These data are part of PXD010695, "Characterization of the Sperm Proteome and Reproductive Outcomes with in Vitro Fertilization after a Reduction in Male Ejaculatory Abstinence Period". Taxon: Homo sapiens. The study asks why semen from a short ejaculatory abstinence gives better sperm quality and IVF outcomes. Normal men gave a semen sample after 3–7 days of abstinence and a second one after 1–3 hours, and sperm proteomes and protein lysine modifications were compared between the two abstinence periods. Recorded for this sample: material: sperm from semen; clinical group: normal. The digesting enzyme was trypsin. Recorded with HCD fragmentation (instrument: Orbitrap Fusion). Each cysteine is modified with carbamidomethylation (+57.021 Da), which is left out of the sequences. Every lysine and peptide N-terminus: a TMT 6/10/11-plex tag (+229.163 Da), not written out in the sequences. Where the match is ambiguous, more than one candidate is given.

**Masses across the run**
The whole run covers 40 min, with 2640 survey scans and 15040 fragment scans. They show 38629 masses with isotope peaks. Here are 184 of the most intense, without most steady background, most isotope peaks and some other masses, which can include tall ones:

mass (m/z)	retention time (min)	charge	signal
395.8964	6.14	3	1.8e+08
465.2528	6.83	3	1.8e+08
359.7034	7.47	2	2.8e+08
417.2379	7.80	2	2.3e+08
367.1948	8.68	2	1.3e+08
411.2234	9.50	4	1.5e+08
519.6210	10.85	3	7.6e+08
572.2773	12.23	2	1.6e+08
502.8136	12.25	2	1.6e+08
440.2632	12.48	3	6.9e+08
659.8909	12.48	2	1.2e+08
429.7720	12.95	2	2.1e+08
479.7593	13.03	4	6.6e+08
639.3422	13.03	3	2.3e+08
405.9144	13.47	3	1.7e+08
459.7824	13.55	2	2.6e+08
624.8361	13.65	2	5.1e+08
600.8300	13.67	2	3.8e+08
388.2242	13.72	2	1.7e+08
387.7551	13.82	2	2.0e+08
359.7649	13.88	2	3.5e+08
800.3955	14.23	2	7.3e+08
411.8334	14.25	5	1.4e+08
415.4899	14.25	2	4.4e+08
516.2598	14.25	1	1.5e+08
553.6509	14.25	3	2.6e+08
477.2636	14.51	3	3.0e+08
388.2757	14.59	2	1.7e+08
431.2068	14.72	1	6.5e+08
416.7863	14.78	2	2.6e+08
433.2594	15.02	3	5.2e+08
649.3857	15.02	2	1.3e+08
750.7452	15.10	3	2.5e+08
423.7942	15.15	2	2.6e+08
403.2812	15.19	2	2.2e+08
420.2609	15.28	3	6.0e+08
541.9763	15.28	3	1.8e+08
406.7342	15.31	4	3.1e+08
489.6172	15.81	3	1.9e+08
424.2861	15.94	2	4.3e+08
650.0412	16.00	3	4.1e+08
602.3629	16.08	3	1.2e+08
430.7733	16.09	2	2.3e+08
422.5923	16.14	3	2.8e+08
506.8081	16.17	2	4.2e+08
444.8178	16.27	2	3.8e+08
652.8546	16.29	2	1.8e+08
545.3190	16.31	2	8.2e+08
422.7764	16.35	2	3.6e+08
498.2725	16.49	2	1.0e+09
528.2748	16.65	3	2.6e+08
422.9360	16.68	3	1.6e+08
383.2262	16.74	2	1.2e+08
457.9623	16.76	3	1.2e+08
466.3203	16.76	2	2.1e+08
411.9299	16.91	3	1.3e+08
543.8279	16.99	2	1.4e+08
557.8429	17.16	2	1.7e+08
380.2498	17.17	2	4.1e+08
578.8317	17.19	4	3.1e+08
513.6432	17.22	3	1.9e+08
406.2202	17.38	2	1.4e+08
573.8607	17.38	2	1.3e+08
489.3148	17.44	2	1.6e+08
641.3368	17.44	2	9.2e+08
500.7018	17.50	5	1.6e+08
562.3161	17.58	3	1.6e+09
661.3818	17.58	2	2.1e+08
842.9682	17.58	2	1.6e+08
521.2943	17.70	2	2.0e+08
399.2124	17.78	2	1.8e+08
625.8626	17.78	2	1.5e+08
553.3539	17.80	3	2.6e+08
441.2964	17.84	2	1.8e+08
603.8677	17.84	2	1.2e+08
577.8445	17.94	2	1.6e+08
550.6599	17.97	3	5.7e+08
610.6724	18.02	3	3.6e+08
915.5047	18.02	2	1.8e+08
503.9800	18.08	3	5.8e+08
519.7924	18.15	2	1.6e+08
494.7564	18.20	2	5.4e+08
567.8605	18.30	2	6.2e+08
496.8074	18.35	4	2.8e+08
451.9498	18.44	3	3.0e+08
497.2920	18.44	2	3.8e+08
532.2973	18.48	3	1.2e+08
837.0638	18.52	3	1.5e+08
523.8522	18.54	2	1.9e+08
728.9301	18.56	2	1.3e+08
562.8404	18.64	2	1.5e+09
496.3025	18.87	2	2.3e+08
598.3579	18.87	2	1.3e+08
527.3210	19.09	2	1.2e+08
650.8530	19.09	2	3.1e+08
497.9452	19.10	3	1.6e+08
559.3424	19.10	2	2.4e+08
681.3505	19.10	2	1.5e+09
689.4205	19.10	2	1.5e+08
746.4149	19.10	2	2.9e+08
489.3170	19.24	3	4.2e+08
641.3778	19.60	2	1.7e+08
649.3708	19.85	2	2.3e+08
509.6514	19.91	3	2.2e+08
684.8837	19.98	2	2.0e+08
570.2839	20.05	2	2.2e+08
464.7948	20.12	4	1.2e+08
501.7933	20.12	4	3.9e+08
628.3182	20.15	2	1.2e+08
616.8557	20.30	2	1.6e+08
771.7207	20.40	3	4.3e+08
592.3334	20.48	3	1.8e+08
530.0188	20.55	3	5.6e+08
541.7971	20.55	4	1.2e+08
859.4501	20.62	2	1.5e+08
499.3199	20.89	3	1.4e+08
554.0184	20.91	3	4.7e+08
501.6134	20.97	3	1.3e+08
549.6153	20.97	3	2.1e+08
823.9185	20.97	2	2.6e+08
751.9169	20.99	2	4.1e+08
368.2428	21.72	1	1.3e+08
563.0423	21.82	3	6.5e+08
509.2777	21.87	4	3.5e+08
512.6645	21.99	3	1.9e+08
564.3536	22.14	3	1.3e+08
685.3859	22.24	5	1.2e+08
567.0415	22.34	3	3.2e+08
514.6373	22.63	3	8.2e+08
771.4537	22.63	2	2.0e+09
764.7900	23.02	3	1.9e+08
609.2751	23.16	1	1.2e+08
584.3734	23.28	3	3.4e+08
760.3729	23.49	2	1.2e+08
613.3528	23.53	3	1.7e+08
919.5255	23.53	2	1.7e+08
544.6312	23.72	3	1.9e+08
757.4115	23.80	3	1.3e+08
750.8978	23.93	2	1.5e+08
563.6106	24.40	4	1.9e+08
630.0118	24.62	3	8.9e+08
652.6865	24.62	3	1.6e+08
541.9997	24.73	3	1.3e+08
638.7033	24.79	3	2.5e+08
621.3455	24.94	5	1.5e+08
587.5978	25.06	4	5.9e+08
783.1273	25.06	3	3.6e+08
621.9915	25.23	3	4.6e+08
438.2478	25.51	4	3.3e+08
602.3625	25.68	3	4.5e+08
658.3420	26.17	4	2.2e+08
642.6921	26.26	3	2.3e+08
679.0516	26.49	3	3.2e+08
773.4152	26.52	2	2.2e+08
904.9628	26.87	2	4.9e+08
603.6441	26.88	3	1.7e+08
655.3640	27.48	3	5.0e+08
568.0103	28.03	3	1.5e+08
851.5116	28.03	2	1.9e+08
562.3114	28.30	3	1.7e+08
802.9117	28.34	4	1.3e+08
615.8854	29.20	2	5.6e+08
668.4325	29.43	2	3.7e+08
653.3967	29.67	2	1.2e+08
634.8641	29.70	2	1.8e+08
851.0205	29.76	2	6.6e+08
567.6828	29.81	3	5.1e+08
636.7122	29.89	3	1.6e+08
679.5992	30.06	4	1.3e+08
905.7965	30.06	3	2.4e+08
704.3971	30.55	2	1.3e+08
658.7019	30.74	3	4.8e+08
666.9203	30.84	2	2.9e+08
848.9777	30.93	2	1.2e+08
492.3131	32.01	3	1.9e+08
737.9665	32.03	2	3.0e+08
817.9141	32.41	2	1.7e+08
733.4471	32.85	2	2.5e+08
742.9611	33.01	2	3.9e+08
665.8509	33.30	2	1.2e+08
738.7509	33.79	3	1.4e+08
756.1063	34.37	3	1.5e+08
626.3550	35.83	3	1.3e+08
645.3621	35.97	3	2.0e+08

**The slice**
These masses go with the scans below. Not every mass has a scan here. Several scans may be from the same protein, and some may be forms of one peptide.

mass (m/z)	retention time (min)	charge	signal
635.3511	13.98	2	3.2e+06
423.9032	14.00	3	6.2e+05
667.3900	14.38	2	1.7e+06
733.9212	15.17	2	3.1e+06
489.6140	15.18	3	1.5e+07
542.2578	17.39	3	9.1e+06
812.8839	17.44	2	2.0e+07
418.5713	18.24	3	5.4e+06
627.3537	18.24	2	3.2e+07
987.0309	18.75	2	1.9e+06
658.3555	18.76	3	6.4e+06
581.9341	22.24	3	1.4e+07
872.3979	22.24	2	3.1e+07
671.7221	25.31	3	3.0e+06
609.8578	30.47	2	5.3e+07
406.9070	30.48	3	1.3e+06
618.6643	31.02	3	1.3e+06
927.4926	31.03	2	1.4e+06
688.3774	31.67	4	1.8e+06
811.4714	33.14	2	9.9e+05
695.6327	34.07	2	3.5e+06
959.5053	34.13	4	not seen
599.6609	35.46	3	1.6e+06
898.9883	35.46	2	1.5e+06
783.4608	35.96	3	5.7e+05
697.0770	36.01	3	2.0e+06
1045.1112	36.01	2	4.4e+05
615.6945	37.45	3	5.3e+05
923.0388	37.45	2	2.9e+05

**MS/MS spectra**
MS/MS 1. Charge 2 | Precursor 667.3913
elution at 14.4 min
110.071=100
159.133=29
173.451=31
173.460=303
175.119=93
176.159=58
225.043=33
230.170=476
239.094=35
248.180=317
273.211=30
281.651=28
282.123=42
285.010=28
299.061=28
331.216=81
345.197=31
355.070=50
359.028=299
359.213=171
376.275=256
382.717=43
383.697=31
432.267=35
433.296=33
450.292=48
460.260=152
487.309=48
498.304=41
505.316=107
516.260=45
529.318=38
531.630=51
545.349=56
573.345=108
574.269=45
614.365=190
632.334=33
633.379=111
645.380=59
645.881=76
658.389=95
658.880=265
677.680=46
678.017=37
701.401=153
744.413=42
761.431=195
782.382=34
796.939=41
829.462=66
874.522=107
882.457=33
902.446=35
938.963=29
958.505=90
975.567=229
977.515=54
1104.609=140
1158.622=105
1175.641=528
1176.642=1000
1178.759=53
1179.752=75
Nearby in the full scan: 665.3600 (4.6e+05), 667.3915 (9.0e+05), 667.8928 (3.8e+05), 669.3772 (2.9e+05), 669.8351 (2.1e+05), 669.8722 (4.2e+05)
Fragment annotation: y(1) +K 376.275, y(2) +E 505.316, y(3) +Q 633.379, y(4) +Q 761.431, y(5) +I 874.522, y(6) +T 975.567, b(1) +E 359.213, b(2) +T 460.260, b(3) +I 573.345, b(4) +Q 701.401, b(5) +Q 829.462, b(6) +E 958.505, y(2)-H2O 487.309, y(4)-NH3 744.413, a(1) 331.216, a(2) 432.267, a(3) 545.349, precursor-H2O++ 658.389, precursor-NH3++ 658.880, intact tag 230.170
First choice: ETIQQEK
Match probability: 99%
Could also be: none close

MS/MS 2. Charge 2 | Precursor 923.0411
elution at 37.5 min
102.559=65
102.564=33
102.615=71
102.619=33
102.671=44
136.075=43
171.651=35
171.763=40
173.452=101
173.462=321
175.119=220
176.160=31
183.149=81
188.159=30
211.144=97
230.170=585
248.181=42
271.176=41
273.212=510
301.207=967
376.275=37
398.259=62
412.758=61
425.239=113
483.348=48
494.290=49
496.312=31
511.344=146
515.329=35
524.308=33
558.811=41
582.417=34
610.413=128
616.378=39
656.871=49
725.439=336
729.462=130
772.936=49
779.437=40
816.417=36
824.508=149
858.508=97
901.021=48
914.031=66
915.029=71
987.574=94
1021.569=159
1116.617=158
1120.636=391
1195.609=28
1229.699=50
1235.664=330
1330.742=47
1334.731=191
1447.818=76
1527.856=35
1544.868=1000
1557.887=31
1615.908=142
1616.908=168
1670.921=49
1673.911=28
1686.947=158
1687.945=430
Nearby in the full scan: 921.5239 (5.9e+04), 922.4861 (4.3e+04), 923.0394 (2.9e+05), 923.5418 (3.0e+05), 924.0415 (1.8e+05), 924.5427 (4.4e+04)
Fragment annotation: y(1) +R 175.119, y(4) +NLL 515.329, y(5) +T 616.378, y(6) +L 729.462, y(7) +E 858.508, y(8) +Y 1021.569, y(9) +V 1120.636, y(10) +D 1235.664, y(11) +V 1334.731, y(12) +L 1447.818, y(13) +P 1544.868, y(13)++ 772.936, b(1) +A 301.207, b(2) +P 398.259, b(3) +L 511.344, b(4) +V 610.413, b(5) +D 725.439, b(6) +V 824.508, b(7) +Y 987.574, b(8) +E 1116.617, b(9) +L 1229.699, b(10) +T 1330.742, b(12) +NL 1557.887, y(2)-NH3 271.176, y(13)-NH3 1527.856, a(1) 273.212, a(3) 483.348, a(4) 582.417, precursor-H2O++ 914.031, int(PL-CO) 183.149, int(PL) 211.144, int(PLVD) 425.239, int(PLVDV) 524.308, imm Y 136.075, intact tag 230.170
First choice: APLVDVYELTNLLR
Match probability: 99%
Could also be: none close

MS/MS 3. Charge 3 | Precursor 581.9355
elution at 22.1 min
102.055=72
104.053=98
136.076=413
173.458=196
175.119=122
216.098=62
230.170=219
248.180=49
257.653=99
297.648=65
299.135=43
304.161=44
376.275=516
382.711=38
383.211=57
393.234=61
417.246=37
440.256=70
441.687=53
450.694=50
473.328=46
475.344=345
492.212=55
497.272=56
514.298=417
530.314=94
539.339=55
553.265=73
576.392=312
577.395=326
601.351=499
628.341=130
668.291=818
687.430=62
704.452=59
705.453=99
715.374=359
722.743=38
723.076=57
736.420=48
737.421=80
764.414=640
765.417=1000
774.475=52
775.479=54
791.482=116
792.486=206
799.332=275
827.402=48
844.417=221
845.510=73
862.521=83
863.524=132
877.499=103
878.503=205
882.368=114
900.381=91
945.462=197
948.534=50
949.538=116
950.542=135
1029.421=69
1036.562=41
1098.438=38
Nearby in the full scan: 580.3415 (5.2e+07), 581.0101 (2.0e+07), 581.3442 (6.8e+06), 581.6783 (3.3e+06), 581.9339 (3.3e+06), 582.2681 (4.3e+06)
Fragment annotation: y(1) +R 175.119, y(2) +E 304.161, y(3) +L 417.246, y(4) +P 514.298, y(4)++ 257.653, y(5) +N 628.341, y(6) +S 715.374, y(7) +E 844.417, y(8) +T 945.462, b(1) +Y 393.234, b(2) +C 553.265, b(3) +D 668.291, b(4) +M 799.332, b(5) +T 900.381, b(6) +E 1029.421, y(4)-NH3 497.272, b(5)-H2O 882.368, b(7)-H2O 1098.438, int(SNP) 299.135, imm E 102.055, imm M 104.053, imm Y 136.076, intact tag 230.170
First choice: YCDMTESNPLER
Match probability: 99%
Could also be: none close

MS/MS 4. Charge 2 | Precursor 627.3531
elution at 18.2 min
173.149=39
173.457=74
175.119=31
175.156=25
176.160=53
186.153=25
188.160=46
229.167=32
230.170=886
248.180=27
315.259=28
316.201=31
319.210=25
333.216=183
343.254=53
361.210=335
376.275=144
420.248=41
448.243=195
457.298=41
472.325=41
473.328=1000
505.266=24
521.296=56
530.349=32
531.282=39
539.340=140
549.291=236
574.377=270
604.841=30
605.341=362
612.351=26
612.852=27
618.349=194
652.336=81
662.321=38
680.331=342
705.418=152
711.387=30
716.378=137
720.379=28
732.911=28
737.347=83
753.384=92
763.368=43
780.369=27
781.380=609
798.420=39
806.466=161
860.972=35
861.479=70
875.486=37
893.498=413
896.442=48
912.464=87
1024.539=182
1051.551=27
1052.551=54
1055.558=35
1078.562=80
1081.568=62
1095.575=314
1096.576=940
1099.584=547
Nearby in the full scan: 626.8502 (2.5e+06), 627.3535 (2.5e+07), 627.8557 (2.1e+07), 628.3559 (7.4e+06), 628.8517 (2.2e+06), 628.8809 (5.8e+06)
Fragment annotation: y(1) +K 376.275, y(2) +P 473.328, y(3) +T 574.377, y(4) +M 705.418, y(5) +T 806.466, y(6) +S 893.498, b(1) +M 361.210, b(2) +S 448.243, b(3) +T 549.291, b(4) +M 680.331, b(5) +T 781.380, y(6)-H2O 875.486, b(3)-H2O 531.282, b(4)-H2O 662.321, b(5)-H2O 763.368, a(1) 333.216, a(2) 420.248, a(3) 521.296, a(4) 652.336, a(5) 753.384, precursor-H2O++ 618.349, intact tag 230.170
First choice: MSTMTPK
Match probability: 99%
Could also be: none close
Probably mixed in: LNSGDYK [z=2] - b(2) 457.298, y(2) 539.340, y(4) 711.387, b(5) 716.378, y(5) 798.420, y(6) 912.464

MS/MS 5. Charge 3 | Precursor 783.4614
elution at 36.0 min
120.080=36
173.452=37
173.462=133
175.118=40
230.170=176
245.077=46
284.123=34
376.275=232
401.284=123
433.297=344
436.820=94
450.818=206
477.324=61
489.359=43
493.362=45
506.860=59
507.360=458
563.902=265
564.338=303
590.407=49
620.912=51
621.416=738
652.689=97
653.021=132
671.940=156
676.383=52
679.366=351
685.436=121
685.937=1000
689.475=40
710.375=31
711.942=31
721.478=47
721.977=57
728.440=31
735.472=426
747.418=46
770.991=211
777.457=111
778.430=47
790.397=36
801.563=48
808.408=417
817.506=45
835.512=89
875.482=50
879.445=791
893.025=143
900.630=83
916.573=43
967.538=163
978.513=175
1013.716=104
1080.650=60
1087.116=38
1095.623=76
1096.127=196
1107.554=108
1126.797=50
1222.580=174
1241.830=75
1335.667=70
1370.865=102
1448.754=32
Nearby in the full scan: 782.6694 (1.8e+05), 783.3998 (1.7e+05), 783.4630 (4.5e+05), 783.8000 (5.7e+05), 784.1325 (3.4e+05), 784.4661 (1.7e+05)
Fragment annotation: y(1) +K 376.275, y(2) +G 433.297, y(3) +M 564.338, y(4) +D 679.366, y(5) +E 808.408, y(6) +A 879.445, y(7) +V 978.513, y(8) +E 1107.554, y(9) +D 1222.580, y(10) +L 1335.667, y(11) +L 1448.754, b(3) +KIT 801.563, b(3)++ 401.284, b(4) +V 900.630, b(4)++ 450.818, b(5) +L 1013.716, b(5)++ 507.360, b(6) +L 1126.797, b(6)++ 563.902, b(7) +D 1241.830, b(7)++ 621.416, b(8) +E 1370.865, b(8)++ 685.937, b(9)++ +V 735.472, b(10)++ +A 770.991, b(11)++ +E 835.512, b(12)++ +D 893.025, y(5)-H2O 790.397, precursor-H2O+++ 777.457, int(DE) 245.077, intact tag 230.170
First choice: KITVLLDEVAEDMGK
Match probability: 99%
Could also be: none close

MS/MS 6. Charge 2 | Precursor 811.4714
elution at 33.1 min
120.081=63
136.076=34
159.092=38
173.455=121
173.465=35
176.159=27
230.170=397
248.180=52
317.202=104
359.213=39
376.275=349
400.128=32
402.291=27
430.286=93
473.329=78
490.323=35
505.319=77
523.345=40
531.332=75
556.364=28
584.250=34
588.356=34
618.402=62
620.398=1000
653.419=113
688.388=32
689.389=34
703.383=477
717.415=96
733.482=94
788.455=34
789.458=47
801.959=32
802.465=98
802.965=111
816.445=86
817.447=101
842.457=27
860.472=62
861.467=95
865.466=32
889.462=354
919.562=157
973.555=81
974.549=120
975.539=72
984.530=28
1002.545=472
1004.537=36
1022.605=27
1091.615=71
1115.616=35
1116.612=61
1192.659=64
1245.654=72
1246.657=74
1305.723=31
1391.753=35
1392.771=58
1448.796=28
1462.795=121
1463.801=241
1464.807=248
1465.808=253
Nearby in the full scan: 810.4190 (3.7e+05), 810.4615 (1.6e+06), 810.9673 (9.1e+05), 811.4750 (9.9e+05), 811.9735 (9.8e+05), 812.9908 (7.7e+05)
Fragment annotation: y(1) +K 376.275, y(2) +F 523.345, y(3) +P 620.398, y(4) +I 733.482, y(5) +W 919.562, y(7) +GD 1091.615, y(8) +T 1192.659, b(1) +S 317.202, b(2) +L 430.286, b(3) +T 531.332, b(4) +G 588.356, b(5) +D 703.383, b(6) +W 889.462, b(7) +I 1002.545, b(9) +PF 1246.657, b(7)-H2O 984.530, a(2) 402.291, a(6) 861.467, a(7) 974.549, precursor-H2O++ 802.465, precursor-NH3++ 802.965, imm F 120.081, imm W 159.092, intact tag 230.170
First choice: SLTGDWIPFK
Match probability: 99%
Could also be: none close

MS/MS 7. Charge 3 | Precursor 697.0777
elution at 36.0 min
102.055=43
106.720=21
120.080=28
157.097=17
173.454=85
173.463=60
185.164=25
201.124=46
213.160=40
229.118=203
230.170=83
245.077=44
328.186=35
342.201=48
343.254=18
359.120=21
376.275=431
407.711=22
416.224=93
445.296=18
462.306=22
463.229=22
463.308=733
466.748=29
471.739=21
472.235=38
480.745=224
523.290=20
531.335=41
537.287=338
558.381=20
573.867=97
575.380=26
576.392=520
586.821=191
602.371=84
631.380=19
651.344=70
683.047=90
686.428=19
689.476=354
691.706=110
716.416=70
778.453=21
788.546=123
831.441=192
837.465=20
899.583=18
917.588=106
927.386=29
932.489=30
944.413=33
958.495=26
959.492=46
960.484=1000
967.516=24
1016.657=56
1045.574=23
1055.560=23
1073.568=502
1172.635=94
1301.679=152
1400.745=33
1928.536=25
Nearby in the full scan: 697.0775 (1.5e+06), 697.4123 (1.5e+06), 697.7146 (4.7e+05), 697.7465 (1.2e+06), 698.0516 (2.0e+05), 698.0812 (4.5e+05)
Fragment annotation: y(1) +K 376.275, y(2) +S 463.308, y(3) +L 576.392, y(4) +L 689.476, y(5) +V 788.546, y(6) +E 917.588, y(7) +V 1016.657, b(1) +L 343.254, b(3) +ST 531.335, b(4) +A 602.371, b(5) +N 716.416, b(6) +D 831.441, b(7) +E 960.484, b(8) +I 1073.568, b(9) +V 1172.635, b(10) +E 1301.679, b(11) +V 1400.745, y(2)-H2O 445.296, y(3)-H2O 558.381, y(6)-H2O 899.583, b(8)-H2O 1055.560, a(7) 932.489, a(8) 1045.574, int(IV-CO) 185.164, int(LS) 201.124, int(IV) 213.160, int(VE) 229.118, int(DE) 245.077, int(VEV) 328.186, int(EIV) 342.201, int(NDE) 359.120, imm E 102.055, intact tag 230.170
First choice: LSTANDEIVEVLLSK
Match probability: 99%
Could also be: none close

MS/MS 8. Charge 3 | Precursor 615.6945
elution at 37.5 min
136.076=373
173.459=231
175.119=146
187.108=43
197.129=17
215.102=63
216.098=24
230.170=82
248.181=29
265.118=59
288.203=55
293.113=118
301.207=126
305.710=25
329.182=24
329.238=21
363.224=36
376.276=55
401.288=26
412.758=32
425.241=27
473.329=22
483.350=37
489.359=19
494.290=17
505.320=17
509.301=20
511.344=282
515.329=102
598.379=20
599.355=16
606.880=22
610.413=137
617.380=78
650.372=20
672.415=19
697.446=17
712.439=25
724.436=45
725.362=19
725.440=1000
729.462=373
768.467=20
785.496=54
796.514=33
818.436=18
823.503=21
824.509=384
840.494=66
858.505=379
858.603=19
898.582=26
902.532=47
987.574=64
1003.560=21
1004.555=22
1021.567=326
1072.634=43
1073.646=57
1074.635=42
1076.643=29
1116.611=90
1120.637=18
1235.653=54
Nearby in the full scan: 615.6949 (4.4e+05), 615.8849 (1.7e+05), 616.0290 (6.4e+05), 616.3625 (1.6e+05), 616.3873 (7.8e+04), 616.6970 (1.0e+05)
The same neutral mass as scan 2, at another charge and at about the same time. Recurring here: scan 2's b(8), y(1), y(4), y(6), y(7), y(8), y(9) and y(10).
Fragment annotation: y(1) +R 175.119, y(2) +L 288.203, y(3) +L 401.288, y(4) +N 515.329, y(6) +LT 729.462, y(7) +E 858.505, y(8) +Y 1021.567, y(9) +V 1120.637, y(10) +D 1235.653, b(1) +A 301.207, b(3) +PL 511.344, b(4) +V 610.413, b(5) +D 725.440, b(6) +V 824.509, b(7) +Y 987.574, b(8) +E 1116.611, y(5)-NH3 599.355, y(6)-NH3 712.439, y(7)-H2O 840.494, y(8)-H2O 1003.560, a(3) 483.350, a(5) 697.446, a(6) 796.514, int(VD-CO) 187.108, int(VD) 215.102, int(TN) 216.098, int(YE-CO) 265.118, int(YE) 293.113, int(LTN) 329.182, int(PLVD) 425.241, imm Y 136.076, intact tag 230.170, y(8)-H2O isotope 1004.555
First choice: APLVDVYELTNLLR
Match probability: 99%
Could also be: none close
Probably mixed in: VLTEIIASR [z=2] - b(4) 672.415, b(5) 785.496, b(6) 898.582, y(8) 902.532

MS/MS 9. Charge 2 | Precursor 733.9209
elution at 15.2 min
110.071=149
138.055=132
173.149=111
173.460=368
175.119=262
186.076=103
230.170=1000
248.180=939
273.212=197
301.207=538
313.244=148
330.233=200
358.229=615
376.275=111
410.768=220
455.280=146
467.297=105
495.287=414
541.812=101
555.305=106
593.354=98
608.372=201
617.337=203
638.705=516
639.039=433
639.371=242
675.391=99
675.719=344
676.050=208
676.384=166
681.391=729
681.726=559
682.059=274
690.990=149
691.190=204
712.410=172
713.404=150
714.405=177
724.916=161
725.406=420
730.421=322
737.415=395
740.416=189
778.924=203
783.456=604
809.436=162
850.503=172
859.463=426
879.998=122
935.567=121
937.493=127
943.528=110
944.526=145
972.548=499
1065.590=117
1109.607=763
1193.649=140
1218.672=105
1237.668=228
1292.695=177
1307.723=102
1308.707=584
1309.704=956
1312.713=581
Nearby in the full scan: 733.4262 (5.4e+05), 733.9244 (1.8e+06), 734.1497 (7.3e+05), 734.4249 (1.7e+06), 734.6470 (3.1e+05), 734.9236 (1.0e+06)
Fragment annotation: y(1) +R 175.119, y(6) 617.337, y(7) +I 730.421, y(8) +E 859.463, y(9) +L 972.548, y(10) +H 1109.607, y(10)++ 555.305, b(1) +Q 358.229, b(2) +H 495.287, b(3) +L 608.372, b(4) +E 737.415, b(5) +I 850.503, b(8) +TGG 1065.590, b(9) +Q 1193.649, y(7)-H2O 712.410, a(1) 330.233, a(2) 467.297, precursor-H2O++ 724.916, precursor-NH3++ 725.406, imm H 110.071, intact tag 230.170
First choice: QHLEITGGQVR
Match probability: 99%
Could also be: none close

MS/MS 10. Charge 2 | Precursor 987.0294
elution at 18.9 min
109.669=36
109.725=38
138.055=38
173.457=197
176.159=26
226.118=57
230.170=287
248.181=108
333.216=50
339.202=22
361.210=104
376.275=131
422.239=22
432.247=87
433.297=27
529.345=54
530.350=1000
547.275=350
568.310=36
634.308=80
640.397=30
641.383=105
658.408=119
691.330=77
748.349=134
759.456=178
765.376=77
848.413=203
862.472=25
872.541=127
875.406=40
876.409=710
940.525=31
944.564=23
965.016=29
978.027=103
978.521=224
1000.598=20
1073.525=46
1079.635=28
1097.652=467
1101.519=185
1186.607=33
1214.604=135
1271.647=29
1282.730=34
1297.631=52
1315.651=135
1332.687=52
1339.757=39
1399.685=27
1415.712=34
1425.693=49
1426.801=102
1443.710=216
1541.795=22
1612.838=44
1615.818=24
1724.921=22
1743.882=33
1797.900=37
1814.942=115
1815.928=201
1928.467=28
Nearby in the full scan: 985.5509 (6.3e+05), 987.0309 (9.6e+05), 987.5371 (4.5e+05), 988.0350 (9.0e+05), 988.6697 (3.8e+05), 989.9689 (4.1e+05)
Fragment annotation: y(1) +K 376.275, y(2) +G 433.297, y(3) +P 530.350, y(4) +Q 658.408, y(5) +T 759.456, y(6) +L 872.541, y(7) +Q 1000.598, y(8) +P 1097.652, y(10) +GQ 1282.730, y(11) +G 1339.757, y(14) +ADS 1612.838, b(1) +M 361.210, b(2) +A 432.247, b(3) +D 547.275, b(4) +S 634.308, b(5) +G 691.330, b(6) +G 748.349, b(7) +Q 876.409, b(9) +PQ 1101.519, b(10) +L 1214.604, b(11) +T 1315.651, b(12) +Q 1443.710, y(4)-H2O 640.397, y(4)-NH3 641.383, y(8)-H2O 1079.635, b(11)-H2O 1297.631, b(12)-H2O 1425.693, a(1) 333.216, a(7) 848.413, a(9) 1073.525, a(10) 1186.607, a(12) 1415.712, precursor-H2O++ 978.027, precursor-NH3++ 978.521, int(QP) 226.118, int(PQL) 339.202, int(PQLTQ) 568.310, intact tag 230.170
First choice: MADSGGQPQLTQPGK
Match probability: 99%
Could also be: none close

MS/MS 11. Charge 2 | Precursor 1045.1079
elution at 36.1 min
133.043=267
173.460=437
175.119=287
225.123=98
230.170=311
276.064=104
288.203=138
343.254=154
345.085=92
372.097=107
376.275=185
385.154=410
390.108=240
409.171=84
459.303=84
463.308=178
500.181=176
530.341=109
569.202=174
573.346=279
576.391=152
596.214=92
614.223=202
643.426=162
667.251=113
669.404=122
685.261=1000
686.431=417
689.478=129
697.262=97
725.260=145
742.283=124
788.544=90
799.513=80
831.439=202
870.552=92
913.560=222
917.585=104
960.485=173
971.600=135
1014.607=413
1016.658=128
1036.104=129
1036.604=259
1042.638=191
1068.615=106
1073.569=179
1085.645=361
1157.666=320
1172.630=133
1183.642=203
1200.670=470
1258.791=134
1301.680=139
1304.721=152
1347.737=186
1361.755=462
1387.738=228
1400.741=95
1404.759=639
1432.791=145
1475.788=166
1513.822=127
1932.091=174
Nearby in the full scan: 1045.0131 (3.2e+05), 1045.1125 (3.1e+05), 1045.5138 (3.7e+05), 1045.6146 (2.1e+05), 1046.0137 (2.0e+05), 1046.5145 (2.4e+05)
Same neutral mass as scan 7, at another charge and at about the same time. Shared peaks include that scan's b(11), y(1), y(2), y(3), y(4), y(5), y(6) and y(7).
Fragment annotation: y(1) +K 376.275, y(2) +S 463.308, y(3) +L 576.391, y(4) +L 689.478, y(5) +V 788.544, y(6) +E 917.585, y(7) +V 1016.658, y(9) +EI 1258.791, b(1) +L 343.254, b(6) 831.439, b(7) +E 960.485, b(8) +I 1073.569, b(9) +V 1172.630, b(10) +E 1301.680, b(11) +V 1400.741, b(12) +L 1513.822, precursor-H2O++ 1036.104, precursor-NH3++ 1036.604, intact tag 230.170
First choice: LSTANDEIVEVLLSK
Match probability: 99%
Could also be: none close

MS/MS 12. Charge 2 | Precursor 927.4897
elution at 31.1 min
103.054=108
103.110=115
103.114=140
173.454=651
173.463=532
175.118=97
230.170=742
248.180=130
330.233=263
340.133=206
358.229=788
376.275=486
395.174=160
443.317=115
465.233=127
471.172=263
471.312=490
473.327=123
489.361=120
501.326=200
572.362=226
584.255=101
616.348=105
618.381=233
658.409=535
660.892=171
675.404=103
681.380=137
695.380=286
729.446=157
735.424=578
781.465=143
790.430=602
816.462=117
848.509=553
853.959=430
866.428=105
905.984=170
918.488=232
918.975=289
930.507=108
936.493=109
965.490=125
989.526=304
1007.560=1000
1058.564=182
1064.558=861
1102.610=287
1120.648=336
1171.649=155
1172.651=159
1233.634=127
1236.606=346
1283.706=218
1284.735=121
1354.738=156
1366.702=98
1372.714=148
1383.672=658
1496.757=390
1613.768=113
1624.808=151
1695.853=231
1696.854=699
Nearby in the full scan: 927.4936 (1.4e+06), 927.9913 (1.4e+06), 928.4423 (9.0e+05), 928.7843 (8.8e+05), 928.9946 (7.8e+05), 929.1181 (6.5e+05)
Fragment annotation: y(4) 465.233, y(8) 936.493, y(9) +Q 1064.558, y(11) +GD 1236.606, y(12) +F 1383.672, y(13) +I 1496.757, b(1) +Q 358.229, b(2) +I 471.312, b(3) +F 618.381, b(4) +G 675.404, b(5) +D 790.430, b(6) +Q 918.488, b(7) +A 989.526, b(8) +L 1102.610, b(10)++ +MR 695.380, b(10)-NH3 1372.714, a(1) 330.233, a(2) 443.317, precursor-NH3++ 918.975, intact tag 230.170
First choice: QIFGDQALMRPTTF
Match probability: 99%
Could also be: none close

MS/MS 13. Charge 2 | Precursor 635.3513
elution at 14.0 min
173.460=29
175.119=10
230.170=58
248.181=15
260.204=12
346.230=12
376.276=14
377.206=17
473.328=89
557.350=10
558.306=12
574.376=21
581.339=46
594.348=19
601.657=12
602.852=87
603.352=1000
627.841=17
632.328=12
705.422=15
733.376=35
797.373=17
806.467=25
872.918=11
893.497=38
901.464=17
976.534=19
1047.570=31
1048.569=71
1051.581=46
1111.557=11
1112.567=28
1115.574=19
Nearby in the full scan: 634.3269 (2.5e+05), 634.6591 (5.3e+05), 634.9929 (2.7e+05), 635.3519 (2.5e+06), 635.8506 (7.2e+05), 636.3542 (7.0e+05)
Against scan 4, the neutral mass is about 16.00 Da heavier. The peaks in common include that scan's y(1), y(2), y(3), y(4), y(5) and y(6). Shifted by that mass: scan 4's b(1) to 377.206, b(5) to 797.373.
Fragment annotation: y(1) +K 376.276, y(2) +P 473.328, y(3) +T 574.376, y(4) +M 705.422, y(5) +T 806.467, y(6) +S 893.497, b(1) +M[+15.9949] 377.206, b(5) 797.373, y(3)-NH3 557.350, b(4)-CH4SO 632.328, b(5)-CH4SO 733.376, precursor-CH4SO++ 603.352, intact tag 230.170
First choice: M[+15.9949]STMTPK
Match probability: 90%
Could also be: none close

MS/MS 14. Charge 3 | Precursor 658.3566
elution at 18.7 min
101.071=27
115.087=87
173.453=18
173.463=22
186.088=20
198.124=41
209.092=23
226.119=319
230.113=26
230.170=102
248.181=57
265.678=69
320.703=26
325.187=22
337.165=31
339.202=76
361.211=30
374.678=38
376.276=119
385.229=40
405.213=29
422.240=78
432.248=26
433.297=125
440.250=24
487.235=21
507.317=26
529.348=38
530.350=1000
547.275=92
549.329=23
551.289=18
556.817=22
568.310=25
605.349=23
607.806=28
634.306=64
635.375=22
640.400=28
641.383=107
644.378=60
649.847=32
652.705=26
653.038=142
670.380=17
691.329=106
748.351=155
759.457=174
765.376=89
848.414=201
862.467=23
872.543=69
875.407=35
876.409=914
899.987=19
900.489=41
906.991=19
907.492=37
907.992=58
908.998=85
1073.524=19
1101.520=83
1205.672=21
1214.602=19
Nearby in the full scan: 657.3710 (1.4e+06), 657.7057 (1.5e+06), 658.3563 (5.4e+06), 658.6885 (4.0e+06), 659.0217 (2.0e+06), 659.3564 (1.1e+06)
The same neutral mass as scan 10, in a different charge state and at about the same time. The peaks in common include that scan's b(7), b(9), b(10), y(1), y(2), y(3), y(5) and y(6).
Fragment annotation: y(1) +K 376.276, y(2) +G 433.297, y(3) +P 530.350, y(3)++ 265.678, y(5) +TQ 759.457, y(6) +L 872.543, y(8)++ +PQ 549.329, y(11)++ +GGQ 670.380, b(1) +M 361.211, b(2) +A 432.248, b(3) +D 547.275, b(4) +S 634.306, b(5) +G 691.329, b(6) +G 748.351, b(7) +Q 876.409, b(9) +PQ 1101.520, b(10) +L 1214.602, y(4)-H2O 640.400, y(4)-NH3 641.383, a(7) 848.414, a(9) 1073.524, int(GQ) 186.088, int(QP-CO) 198.124, int(QP) 226.119, int(TQ) 230.113, int(PQL) 339.202, int(PQLT) 440.250, int(PQLTQ) 568.310, imm Q 101.071, intact tag 230.170
First choice: MADSGGQPQLTQPGK
Match probability: 99%
Could also be: none close

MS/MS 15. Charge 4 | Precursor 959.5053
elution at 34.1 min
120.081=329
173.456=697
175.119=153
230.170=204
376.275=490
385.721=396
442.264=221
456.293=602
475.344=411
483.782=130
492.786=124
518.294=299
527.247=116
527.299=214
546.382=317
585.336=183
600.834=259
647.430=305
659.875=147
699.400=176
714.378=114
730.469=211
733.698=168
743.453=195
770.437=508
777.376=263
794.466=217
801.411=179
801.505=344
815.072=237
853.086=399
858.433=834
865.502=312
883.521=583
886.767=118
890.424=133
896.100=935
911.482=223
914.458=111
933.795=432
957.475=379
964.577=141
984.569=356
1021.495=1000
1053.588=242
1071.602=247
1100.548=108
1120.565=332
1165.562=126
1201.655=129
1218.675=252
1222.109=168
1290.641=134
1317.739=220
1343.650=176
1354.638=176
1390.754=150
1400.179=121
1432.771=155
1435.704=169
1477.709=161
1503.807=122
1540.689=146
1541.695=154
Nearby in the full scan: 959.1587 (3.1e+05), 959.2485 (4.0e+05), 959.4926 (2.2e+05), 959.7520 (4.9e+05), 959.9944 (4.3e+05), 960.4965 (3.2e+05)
Fragment annotation: y(1) +K 376.275, y(2) +V 475.344, y(3) +A 546.382, y(4) +T 647.430, y(5) +M[+15.9949] 794.466, y(6) +A 865.502, y(7) +V 964.577, b(12)++ 914.458, b(15)+++ +LEE 733.698, b(16)++ +M 1165.562, b(16)+++ 777.376, b(17)++ +I 1222.109, b(17)+++ 815.072, b(18)+++ +N 853.086, b(19)++ +E 1343.650, b(19)+++ 896.100, b(20)++ +L 1400.179, b(20)+++ 933.795, b(21)++ +A 1435.704, b(21)+++ 957.475, y(5)-CH4SO 730.469, y(6)-CH4SO 801.505, intact tag 230.170
First choice: GQDMETEAHQNKLEEMINELAVAM[+15.9949]TAVK isolated at M+1
Match probability: 90%
Could also be: none close

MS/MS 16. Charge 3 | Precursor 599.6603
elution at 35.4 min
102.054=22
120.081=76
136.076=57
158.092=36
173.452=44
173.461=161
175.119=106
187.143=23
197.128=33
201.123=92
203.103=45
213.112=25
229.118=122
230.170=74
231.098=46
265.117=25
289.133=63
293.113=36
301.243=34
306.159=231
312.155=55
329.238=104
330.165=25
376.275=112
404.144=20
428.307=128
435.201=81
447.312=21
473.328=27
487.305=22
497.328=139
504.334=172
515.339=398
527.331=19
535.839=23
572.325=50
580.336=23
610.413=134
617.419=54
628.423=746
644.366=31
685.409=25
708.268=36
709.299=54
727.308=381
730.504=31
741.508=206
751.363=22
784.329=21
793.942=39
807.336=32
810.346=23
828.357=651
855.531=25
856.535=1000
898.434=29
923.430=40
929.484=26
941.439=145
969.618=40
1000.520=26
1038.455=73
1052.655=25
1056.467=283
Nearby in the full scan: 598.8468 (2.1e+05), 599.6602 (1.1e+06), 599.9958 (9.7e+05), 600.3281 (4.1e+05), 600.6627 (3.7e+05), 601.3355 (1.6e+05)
Fragment annotation: y(1) +R 175.119, y(2) +M 306.159, y(3) +E 435.201, y(5) +EY 727.308, y(6) +T 828.357, y(7) +L 941.439, y(8) +D 1056.467, b(1) +V 329.238, b(2) +V 428.307, b(3) +S 515.339, b(4) +L 628.423, b(5) +L 741.508, b(6) +D 856.535, b(7) +L 969.618, y(1)-NH3 158.092, y(2)-NH3 289.133, y(5)-H2O 709.299, y(6)-H2O 810.346, y(7)-H2O 923.430, y(8)-H2O 1038.455, b(3)-H2O 497.328, b(4)-H2O 610.413, b(8)-H2O 1052.655, a(1) 301.243, int(SL) 201.123, int(TE-CO) 203.103, int(LD) 229.118, int(TE) 231.098, int(EY-CO) 265.117, int(EY) 293.113, int(DLT-H2O) 312.155, int(DLT) 330.165, imm E 102.054, imm Y 136.076, intact tag 230.170
First choice: VVSLLDLTEYEMR
Match probability: 99%
Could also be: none close

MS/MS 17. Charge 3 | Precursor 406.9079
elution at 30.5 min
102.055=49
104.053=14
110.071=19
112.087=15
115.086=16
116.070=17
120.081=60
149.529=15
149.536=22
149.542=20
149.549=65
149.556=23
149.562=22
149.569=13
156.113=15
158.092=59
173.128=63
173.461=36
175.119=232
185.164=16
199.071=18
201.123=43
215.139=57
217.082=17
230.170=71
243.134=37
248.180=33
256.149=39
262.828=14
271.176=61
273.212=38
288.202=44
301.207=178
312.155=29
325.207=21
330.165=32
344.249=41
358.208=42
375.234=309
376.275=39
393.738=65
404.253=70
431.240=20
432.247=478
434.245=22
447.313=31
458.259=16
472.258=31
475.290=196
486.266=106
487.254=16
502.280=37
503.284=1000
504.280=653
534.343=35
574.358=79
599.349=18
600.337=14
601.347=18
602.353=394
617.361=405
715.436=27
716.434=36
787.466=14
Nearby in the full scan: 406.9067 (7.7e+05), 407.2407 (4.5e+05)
Fragment annotation: y(1) +R 175.119, y(2) +L 288.202, y(3) +S 375.234, y(4) +E 504.280, y(5) +L 617.361, y(6) +V 716.434, y(7) +A 787.466, b(1) +A 301.207, b(2) +M 432.247, b(3) +A 503.284, b(4) +V 602.353, b(5) +L 715.436, y(1)-NH3 158.092, y(2)-NH3 271.176, y(3)-NH3 358.208, y(4)-H2O 486.266, y(4)-NH3 487.254, y(5)-H2O 599.349, y(5)-NH3 600.337, a(1) 273.212, a(2) 404.253, a(3) 475.290, a(4) 574.358, int(SL-CO) 173.128, int(ES-H2O) 199.071, int(SL) 201.123, int(LE-CO) 215.139, int(ES) 217.082, int(LE) 243.134, int(LES-H2O) 312.155, int(LES) 330.165, imm E 102.055, imm M 104.053, imm R-NH3 112.087, intact tag 230.170
First choice: AMAVLESLR
Match probability: 99%
Could also be: none close

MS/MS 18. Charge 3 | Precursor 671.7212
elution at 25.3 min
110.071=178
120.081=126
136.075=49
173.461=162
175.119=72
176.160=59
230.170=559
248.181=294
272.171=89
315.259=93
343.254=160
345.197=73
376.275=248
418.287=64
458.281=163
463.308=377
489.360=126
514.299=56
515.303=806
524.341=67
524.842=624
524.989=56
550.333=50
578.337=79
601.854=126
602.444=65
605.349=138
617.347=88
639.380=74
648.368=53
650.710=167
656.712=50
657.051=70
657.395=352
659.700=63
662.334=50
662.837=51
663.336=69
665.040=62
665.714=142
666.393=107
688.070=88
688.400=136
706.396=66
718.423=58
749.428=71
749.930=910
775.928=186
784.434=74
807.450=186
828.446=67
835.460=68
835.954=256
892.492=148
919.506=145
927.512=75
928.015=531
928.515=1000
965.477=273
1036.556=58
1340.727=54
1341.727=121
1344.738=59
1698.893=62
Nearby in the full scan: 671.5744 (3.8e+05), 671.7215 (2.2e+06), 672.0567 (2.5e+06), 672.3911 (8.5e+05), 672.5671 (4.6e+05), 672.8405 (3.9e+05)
Fragment annotation: y(1) +K 376.275, y(2) +S 463.308, y(3) +D 578.337, y(5)++ +IK 524.842, y(9)++ 749.930, y(10)++ +N[+0.9840] 807.450, y(11)++ +G 835.954, b(1) +I 343.254, b(3) +GN[+0.9840] 515.303, b(7) 965.477, b(10)++ +IKD 775.928, a(1) 315.259, precursor-H2O+++ 665.714, imm F 120.081, intact tag 230.170
First choice: IGN[+0.9840]FSTDIKDSK
Match probability: 99%
Could also be: none close

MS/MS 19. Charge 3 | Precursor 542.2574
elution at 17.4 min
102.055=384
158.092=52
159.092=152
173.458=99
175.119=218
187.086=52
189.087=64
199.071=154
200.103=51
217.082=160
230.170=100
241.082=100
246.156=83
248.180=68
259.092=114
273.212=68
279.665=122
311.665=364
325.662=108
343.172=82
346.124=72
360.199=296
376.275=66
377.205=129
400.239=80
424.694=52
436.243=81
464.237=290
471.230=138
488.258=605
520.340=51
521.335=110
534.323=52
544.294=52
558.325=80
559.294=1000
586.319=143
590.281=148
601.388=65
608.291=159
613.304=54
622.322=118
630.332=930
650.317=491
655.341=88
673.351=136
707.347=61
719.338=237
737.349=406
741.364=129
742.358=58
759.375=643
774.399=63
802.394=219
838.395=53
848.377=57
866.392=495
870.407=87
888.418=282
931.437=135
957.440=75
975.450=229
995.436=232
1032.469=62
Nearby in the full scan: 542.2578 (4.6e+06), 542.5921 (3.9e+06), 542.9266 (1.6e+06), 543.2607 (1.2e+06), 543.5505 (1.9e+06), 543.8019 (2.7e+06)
Fragment annotation: y(1) +R 175.119, y(2) +A 246.156, y(3) +N 360.199, y(4) +Q 488.258, y(5) +A 559.294, y(6) +A 630.332, y(7) +E 759.375, y(8) +E 888.418, y(9) +S 975.450, b(1) +M[+15.9949] 377.205, b(2) +S 464.237, b(3) +W 650.317, b(4) +S 737.349, b(5) +E 866.392, b(6) +E 995.436, y(1)-NH3 158.092, y(3)-NH3 343.172, y(4)-NH3 471.230, y(6)-NH3 613.304, y(7)-H2O 741.364, y(8)-H2O 870.407, y(9)-H2O 957.440, b(2)-CH4SO 400.239, b(3)-CH4SO 586.319, b(4)-CH4SO 673.351, b(4)-H2O 719.338, b(5)-CH4SO 802.394, b(5)-H2O 848.377, b(6)-CH4SO 931.437, a(2) 436.243, a(3) 622.322, a(5) 838.395, int(SE-CO) 189.087, int(SE-H2O) 199.071, int(AQ) 200.103, int(SE) 217.082, int(EE-H2O) 241.082, int(EE) 259.092, int(SEE) 346.124, imm E 102.055, imm W 159.092, intact tag 230.170
First choice: M[+15.9949]SWSEEAAQNAR
Match probability: 99%
Could also be: none close

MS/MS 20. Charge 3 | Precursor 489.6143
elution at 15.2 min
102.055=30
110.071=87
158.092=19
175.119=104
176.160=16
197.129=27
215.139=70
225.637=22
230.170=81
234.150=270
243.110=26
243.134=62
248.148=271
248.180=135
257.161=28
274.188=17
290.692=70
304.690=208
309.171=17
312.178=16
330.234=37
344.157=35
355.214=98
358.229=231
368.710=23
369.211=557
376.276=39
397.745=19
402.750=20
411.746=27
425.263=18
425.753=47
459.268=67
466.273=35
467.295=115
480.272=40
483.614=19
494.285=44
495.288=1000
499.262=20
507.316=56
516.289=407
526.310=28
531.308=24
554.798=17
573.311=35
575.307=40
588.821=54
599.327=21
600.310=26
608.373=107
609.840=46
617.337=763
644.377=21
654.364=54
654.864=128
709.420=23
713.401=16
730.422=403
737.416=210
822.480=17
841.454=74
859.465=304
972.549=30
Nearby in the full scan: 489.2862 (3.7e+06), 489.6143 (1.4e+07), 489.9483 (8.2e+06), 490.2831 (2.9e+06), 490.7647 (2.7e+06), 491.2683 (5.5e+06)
Same neutral mass as scan 9, at another charge and at about the same time. Recurring here: scan 9's b(2), b(3), b(4), y(1), y(6), y(7), y(8) and y(9).
Fragment annotation: y(1) +R 175.119, y(2) +V 274.188, y(4) +GQ 459.268, y(5) +G 516.289, y(6) +T 617.337, y(6)++ 309.171, y(7) +I 730.422, y(8) +E 859.465, y(9) +L 972.549, b(1) +Q 358.229, b(2) +H 495.288, b(2)++ 248.148, b(3) +L 608.373, b(3)++ 304.690, b(4) +E 737.416, b(4)++ 369.211, b(5)++ +I 425.753, y(1)-NH3 158.092, y(2)-NH3 257.161, y(5)-NH3 499.262, y(6)-H2O 599.327, y(6)-NH3 600.310, y(7)-NH3 713.401, y(8)-H2O 841.454, a(1) 330.234, a(2) 467.295, a(4) 709.420, precursor-H2O+++ 483.614, int(IT-H2O) 197.129, int(IT) 215.139, int(GGQ) 243.110, int(LE) 243.134, int(TGGQ) 344.157, imm E 102.055, imm H 110.071, intact tag 230.170
First choice: QHLEITGGQVR
Match probability: 99%
Could also be: none close

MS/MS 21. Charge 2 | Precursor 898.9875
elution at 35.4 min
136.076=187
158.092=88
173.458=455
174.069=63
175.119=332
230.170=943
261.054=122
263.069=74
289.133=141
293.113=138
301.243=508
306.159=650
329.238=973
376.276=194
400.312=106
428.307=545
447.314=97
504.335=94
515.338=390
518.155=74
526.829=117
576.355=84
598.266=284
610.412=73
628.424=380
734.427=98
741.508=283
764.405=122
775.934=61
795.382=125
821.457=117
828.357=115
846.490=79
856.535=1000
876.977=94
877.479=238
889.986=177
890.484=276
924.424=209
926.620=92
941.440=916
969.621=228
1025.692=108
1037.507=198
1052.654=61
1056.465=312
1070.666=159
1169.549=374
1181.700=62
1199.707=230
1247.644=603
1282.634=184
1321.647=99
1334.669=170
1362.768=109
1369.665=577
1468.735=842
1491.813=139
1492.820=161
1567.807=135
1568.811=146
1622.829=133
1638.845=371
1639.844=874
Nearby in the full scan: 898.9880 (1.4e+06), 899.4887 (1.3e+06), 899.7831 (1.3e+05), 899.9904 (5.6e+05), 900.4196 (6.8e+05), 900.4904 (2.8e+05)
The same neutral mass as scan 16, in a different charge state and at about the same time. Shared peaks include scan 16's b(5), b(6), b(7), y(1), y(2), y(6), y(7) and y(8).
Fragment annotation: y(1) +R 175.119, y(2) +M 306.159, y(4) +YE 598.266, y(6) +TE 828.357, y(7) +L 941.440, y(8) +D 1056.465, y(9) +L 1169.549, y(10) +L 1282.634, y(11) +S 1369.665, y(12) +V 1468.735, b(1) +V 329.238, b(2) +V 428.307, b(3) +S 515.338, b(4) +L 628.424, b(5) +L 741.508, b(6) +D 856.535, b(7) +L 969.621, b(8) +T 1070.666, b(9) +E 1199.707, b(10) +Y 1362.768, b(11) +E 1491.813, y(1)-NH3 158.092, y(2)-NH3 289.133, b(4)-H2O 610.412, b(8)-H2O 1052.654, b(9)-H2O 1181.700, a(1) 301.243, a(2) 400.312, precursor-H2O++ 889.986, int(EY) 293.113, imm Y 136.076, intact tag 230.170, precursor-H2O++ isotope 890.484, b(11) isotope 1492.820
First choice: VVSLLDLTEYEMR
Match probability: 99%
Could also be: none close

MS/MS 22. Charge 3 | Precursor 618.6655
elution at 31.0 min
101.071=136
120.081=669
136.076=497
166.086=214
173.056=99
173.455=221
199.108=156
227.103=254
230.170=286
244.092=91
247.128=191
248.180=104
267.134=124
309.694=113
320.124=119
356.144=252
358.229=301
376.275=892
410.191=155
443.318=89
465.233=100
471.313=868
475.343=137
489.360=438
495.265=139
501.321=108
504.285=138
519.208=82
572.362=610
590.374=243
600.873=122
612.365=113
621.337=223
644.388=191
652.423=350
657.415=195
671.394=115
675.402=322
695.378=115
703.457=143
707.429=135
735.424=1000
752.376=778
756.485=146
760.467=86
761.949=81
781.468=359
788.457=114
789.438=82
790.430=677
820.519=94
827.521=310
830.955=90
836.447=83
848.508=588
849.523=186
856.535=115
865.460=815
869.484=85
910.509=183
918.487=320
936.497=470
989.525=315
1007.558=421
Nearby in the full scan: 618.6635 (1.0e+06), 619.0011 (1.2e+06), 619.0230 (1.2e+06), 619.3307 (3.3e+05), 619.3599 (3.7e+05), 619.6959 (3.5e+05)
Same neutral mass as scan 12, in a different charge state and at about the same time. Shared peaks include that scan's b(2), b(4), b(5), b(6), b(7), b(10)++, y(4) and y(8).
Fragment annotation: y(1) +F 166.086, y(2) +T 267.134, y(4) +PT 465.233, y(5) +R 621.337, y(6) +M 752.376, y(7) +L 865.460, y(8) +A 936.497, b(1) +Q 358.229, b(2) +I 471.313, b(4) +FG 675.402, b(5) +D 790.430, b(6) +Q 918.487, b(7) +A 989.525, b(10)++ +LMR 695.378, b(13)-NH3++ 836.447, a(2) 443.318, int(FGD) 320.124, imm Q 101.071, imm F 120.081, intact tag 230.170
First choice: QIFGDQALMRPTTF
Match probability: 99%
Could also be: none close

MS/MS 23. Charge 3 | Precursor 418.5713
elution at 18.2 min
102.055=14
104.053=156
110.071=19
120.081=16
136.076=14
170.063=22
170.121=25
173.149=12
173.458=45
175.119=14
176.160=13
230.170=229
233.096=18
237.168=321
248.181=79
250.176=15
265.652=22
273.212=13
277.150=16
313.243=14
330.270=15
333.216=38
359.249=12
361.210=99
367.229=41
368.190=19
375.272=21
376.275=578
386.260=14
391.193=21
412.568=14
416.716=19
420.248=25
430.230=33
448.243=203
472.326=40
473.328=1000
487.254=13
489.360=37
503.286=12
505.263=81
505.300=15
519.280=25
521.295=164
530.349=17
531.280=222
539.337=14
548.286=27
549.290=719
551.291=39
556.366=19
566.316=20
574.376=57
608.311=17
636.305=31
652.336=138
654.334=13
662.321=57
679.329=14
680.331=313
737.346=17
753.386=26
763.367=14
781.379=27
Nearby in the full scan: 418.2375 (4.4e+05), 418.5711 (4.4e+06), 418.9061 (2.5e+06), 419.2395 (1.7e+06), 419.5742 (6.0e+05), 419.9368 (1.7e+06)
Same neutral mass as scan 4, at another charge and at about the same time. Recurring here: that scan's b(1), b(2), b(3), b(4), b(5), y(1), y(2) and y(3).
Fragment annotation: y(1) +K 376.275, y(2) +P 473.328, y(2)++ 237.168, y(3) +T 574.376, b(1) +M 361.210, b(2) +S 448.243, b(3) +T 549.290, b(4) +M 680.331, b(5) +T 781.379, y(1)-NH3 359.249, y(3)-H2O 556.366, b(2)-H2O 430.230, b(3)-H2O 531.280, b(4)-H2O 662.321, b(5)-H2O 763.367, a(1) 333.216, a(2) 420.248, a(3) 521.295, a(4) 652.336, a(5) 753.386, precursor-H2O+++ 412.568, int(TM) 233.096, imm M 104.053, intact tag 230.170
First choice: MSTMTPK
Match probability: 99%
Could also be: none close

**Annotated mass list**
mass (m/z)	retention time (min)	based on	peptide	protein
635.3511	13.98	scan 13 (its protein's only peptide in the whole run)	M[+15.9949]STMTPK	TMED2 (rests on one peptide)
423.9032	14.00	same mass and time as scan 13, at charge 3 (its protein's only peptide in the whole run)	M[+15.9949]STMTPK	TMED2 (rests on one peptide)
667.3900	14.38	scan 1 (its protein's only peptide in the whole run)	ETIQQEK	TMSB15A (rests on one peptide)
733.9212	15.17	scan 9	QHLEITGGQVR	QARS1
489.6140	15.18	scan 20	QHLEITGGQVR	QARS1
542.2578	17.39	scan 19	M[+15.9949]SWSEEAAQNAR	CRISP1
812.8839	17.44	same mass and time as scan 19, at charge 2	M[+15.9949]SWSEEAAQNAR	CRISP1
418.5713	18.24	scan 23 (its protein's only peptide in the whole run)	MSTMTPK	TMED2 (rests on one peptide)
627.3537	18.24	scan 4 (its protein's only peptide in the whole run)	MSTMTPK	TMED2 (rests on one peptide)
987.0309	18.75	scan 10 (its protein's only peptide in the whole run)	MADSGGQPQLTQPGK	NDRG2 (rests on one peptide)
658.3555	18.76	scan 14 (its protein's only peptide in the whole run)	MADSGGQPQLTQPGK	NDRG2 (rests on one peptide)
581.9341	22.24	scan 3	YCDMTESNPLER	CRISP1
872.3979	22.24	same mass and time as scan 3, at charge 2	YCDMTESNPLER	CRISP1
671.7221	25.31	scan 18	IGN[+0.9840]FSTDIKDSK	LCP1
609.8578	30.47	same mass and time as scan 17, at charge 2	AMAVLESLR	QARS1
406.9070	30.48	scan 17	AMAVLESLR	QARS1
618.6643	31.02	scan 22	QIFGDQALMRPTTF	RMC1
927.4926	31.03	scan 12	QIFGDQALMRPTTF	RMC1
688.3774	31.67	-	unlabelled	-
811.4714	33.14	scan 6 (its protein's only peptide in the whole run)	SLTGDWIPFK	TDRD7 (rests on one peptide)
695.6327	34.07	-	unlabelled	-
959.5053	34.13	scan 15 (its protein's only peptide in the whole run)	GQDMETEAHQNKLEEMINELAVAM[+15.9949]TAVK isolated at M+1	TMED2 (rests on one peptide)
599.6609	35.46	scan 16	VVSLLDLTEYEMR	MALT1
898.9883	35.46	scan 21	VVSLLDLTEYEMR	MALT1
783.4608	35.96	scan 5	KITVLLDEVAEDMGK	MALT1
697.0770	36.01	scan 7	LSTANDEIVEVLLSK	RMC1
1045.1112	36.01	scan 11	LSTANDEIVEVLLSK	RMC1
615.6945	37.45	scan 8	APLVDVYELTNLLR	MALT1
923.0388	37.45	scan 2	APLVDVYELTNLLR	MALT1

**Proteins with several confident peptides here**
- Scans 2, 5, 8, 16 and 21: 3 peptides of Mucosa-associated lymphoid tissue lymphoma translocation protein 1 (MALT1, Q9UDY8). These scans cover residues 361-374, 380-392 and 524-538 of its 824 residues.
- Scans 3 and 19: 2 peptides of Cysteine-rich secretory protein 1 (CRISP1, P54107). These scans cover residues 65-76 and 81-92 of its 249 residues.
- Scans 4, 13, 15 and 23: 2 peptides of Transmembrane emp24 domain-containing protein 2 (TMED2, Q15363). These scans cover residues 98-104 and 118-145 of its 201 residues.
- Scans 7, 11, 12 and 22: 2 peptides of Regulator of MON1-CCZ1 complex (RMC1, Q96DM3). These scans cover residues 558-572 and 644-657 of its 657 residues.
- Scans 9, 17 and 20: 2 peptides of Glutamine--tRNA ligase (QARS1, P47897). These scans cover residues 255-265 and 568-576 of its 775 residues.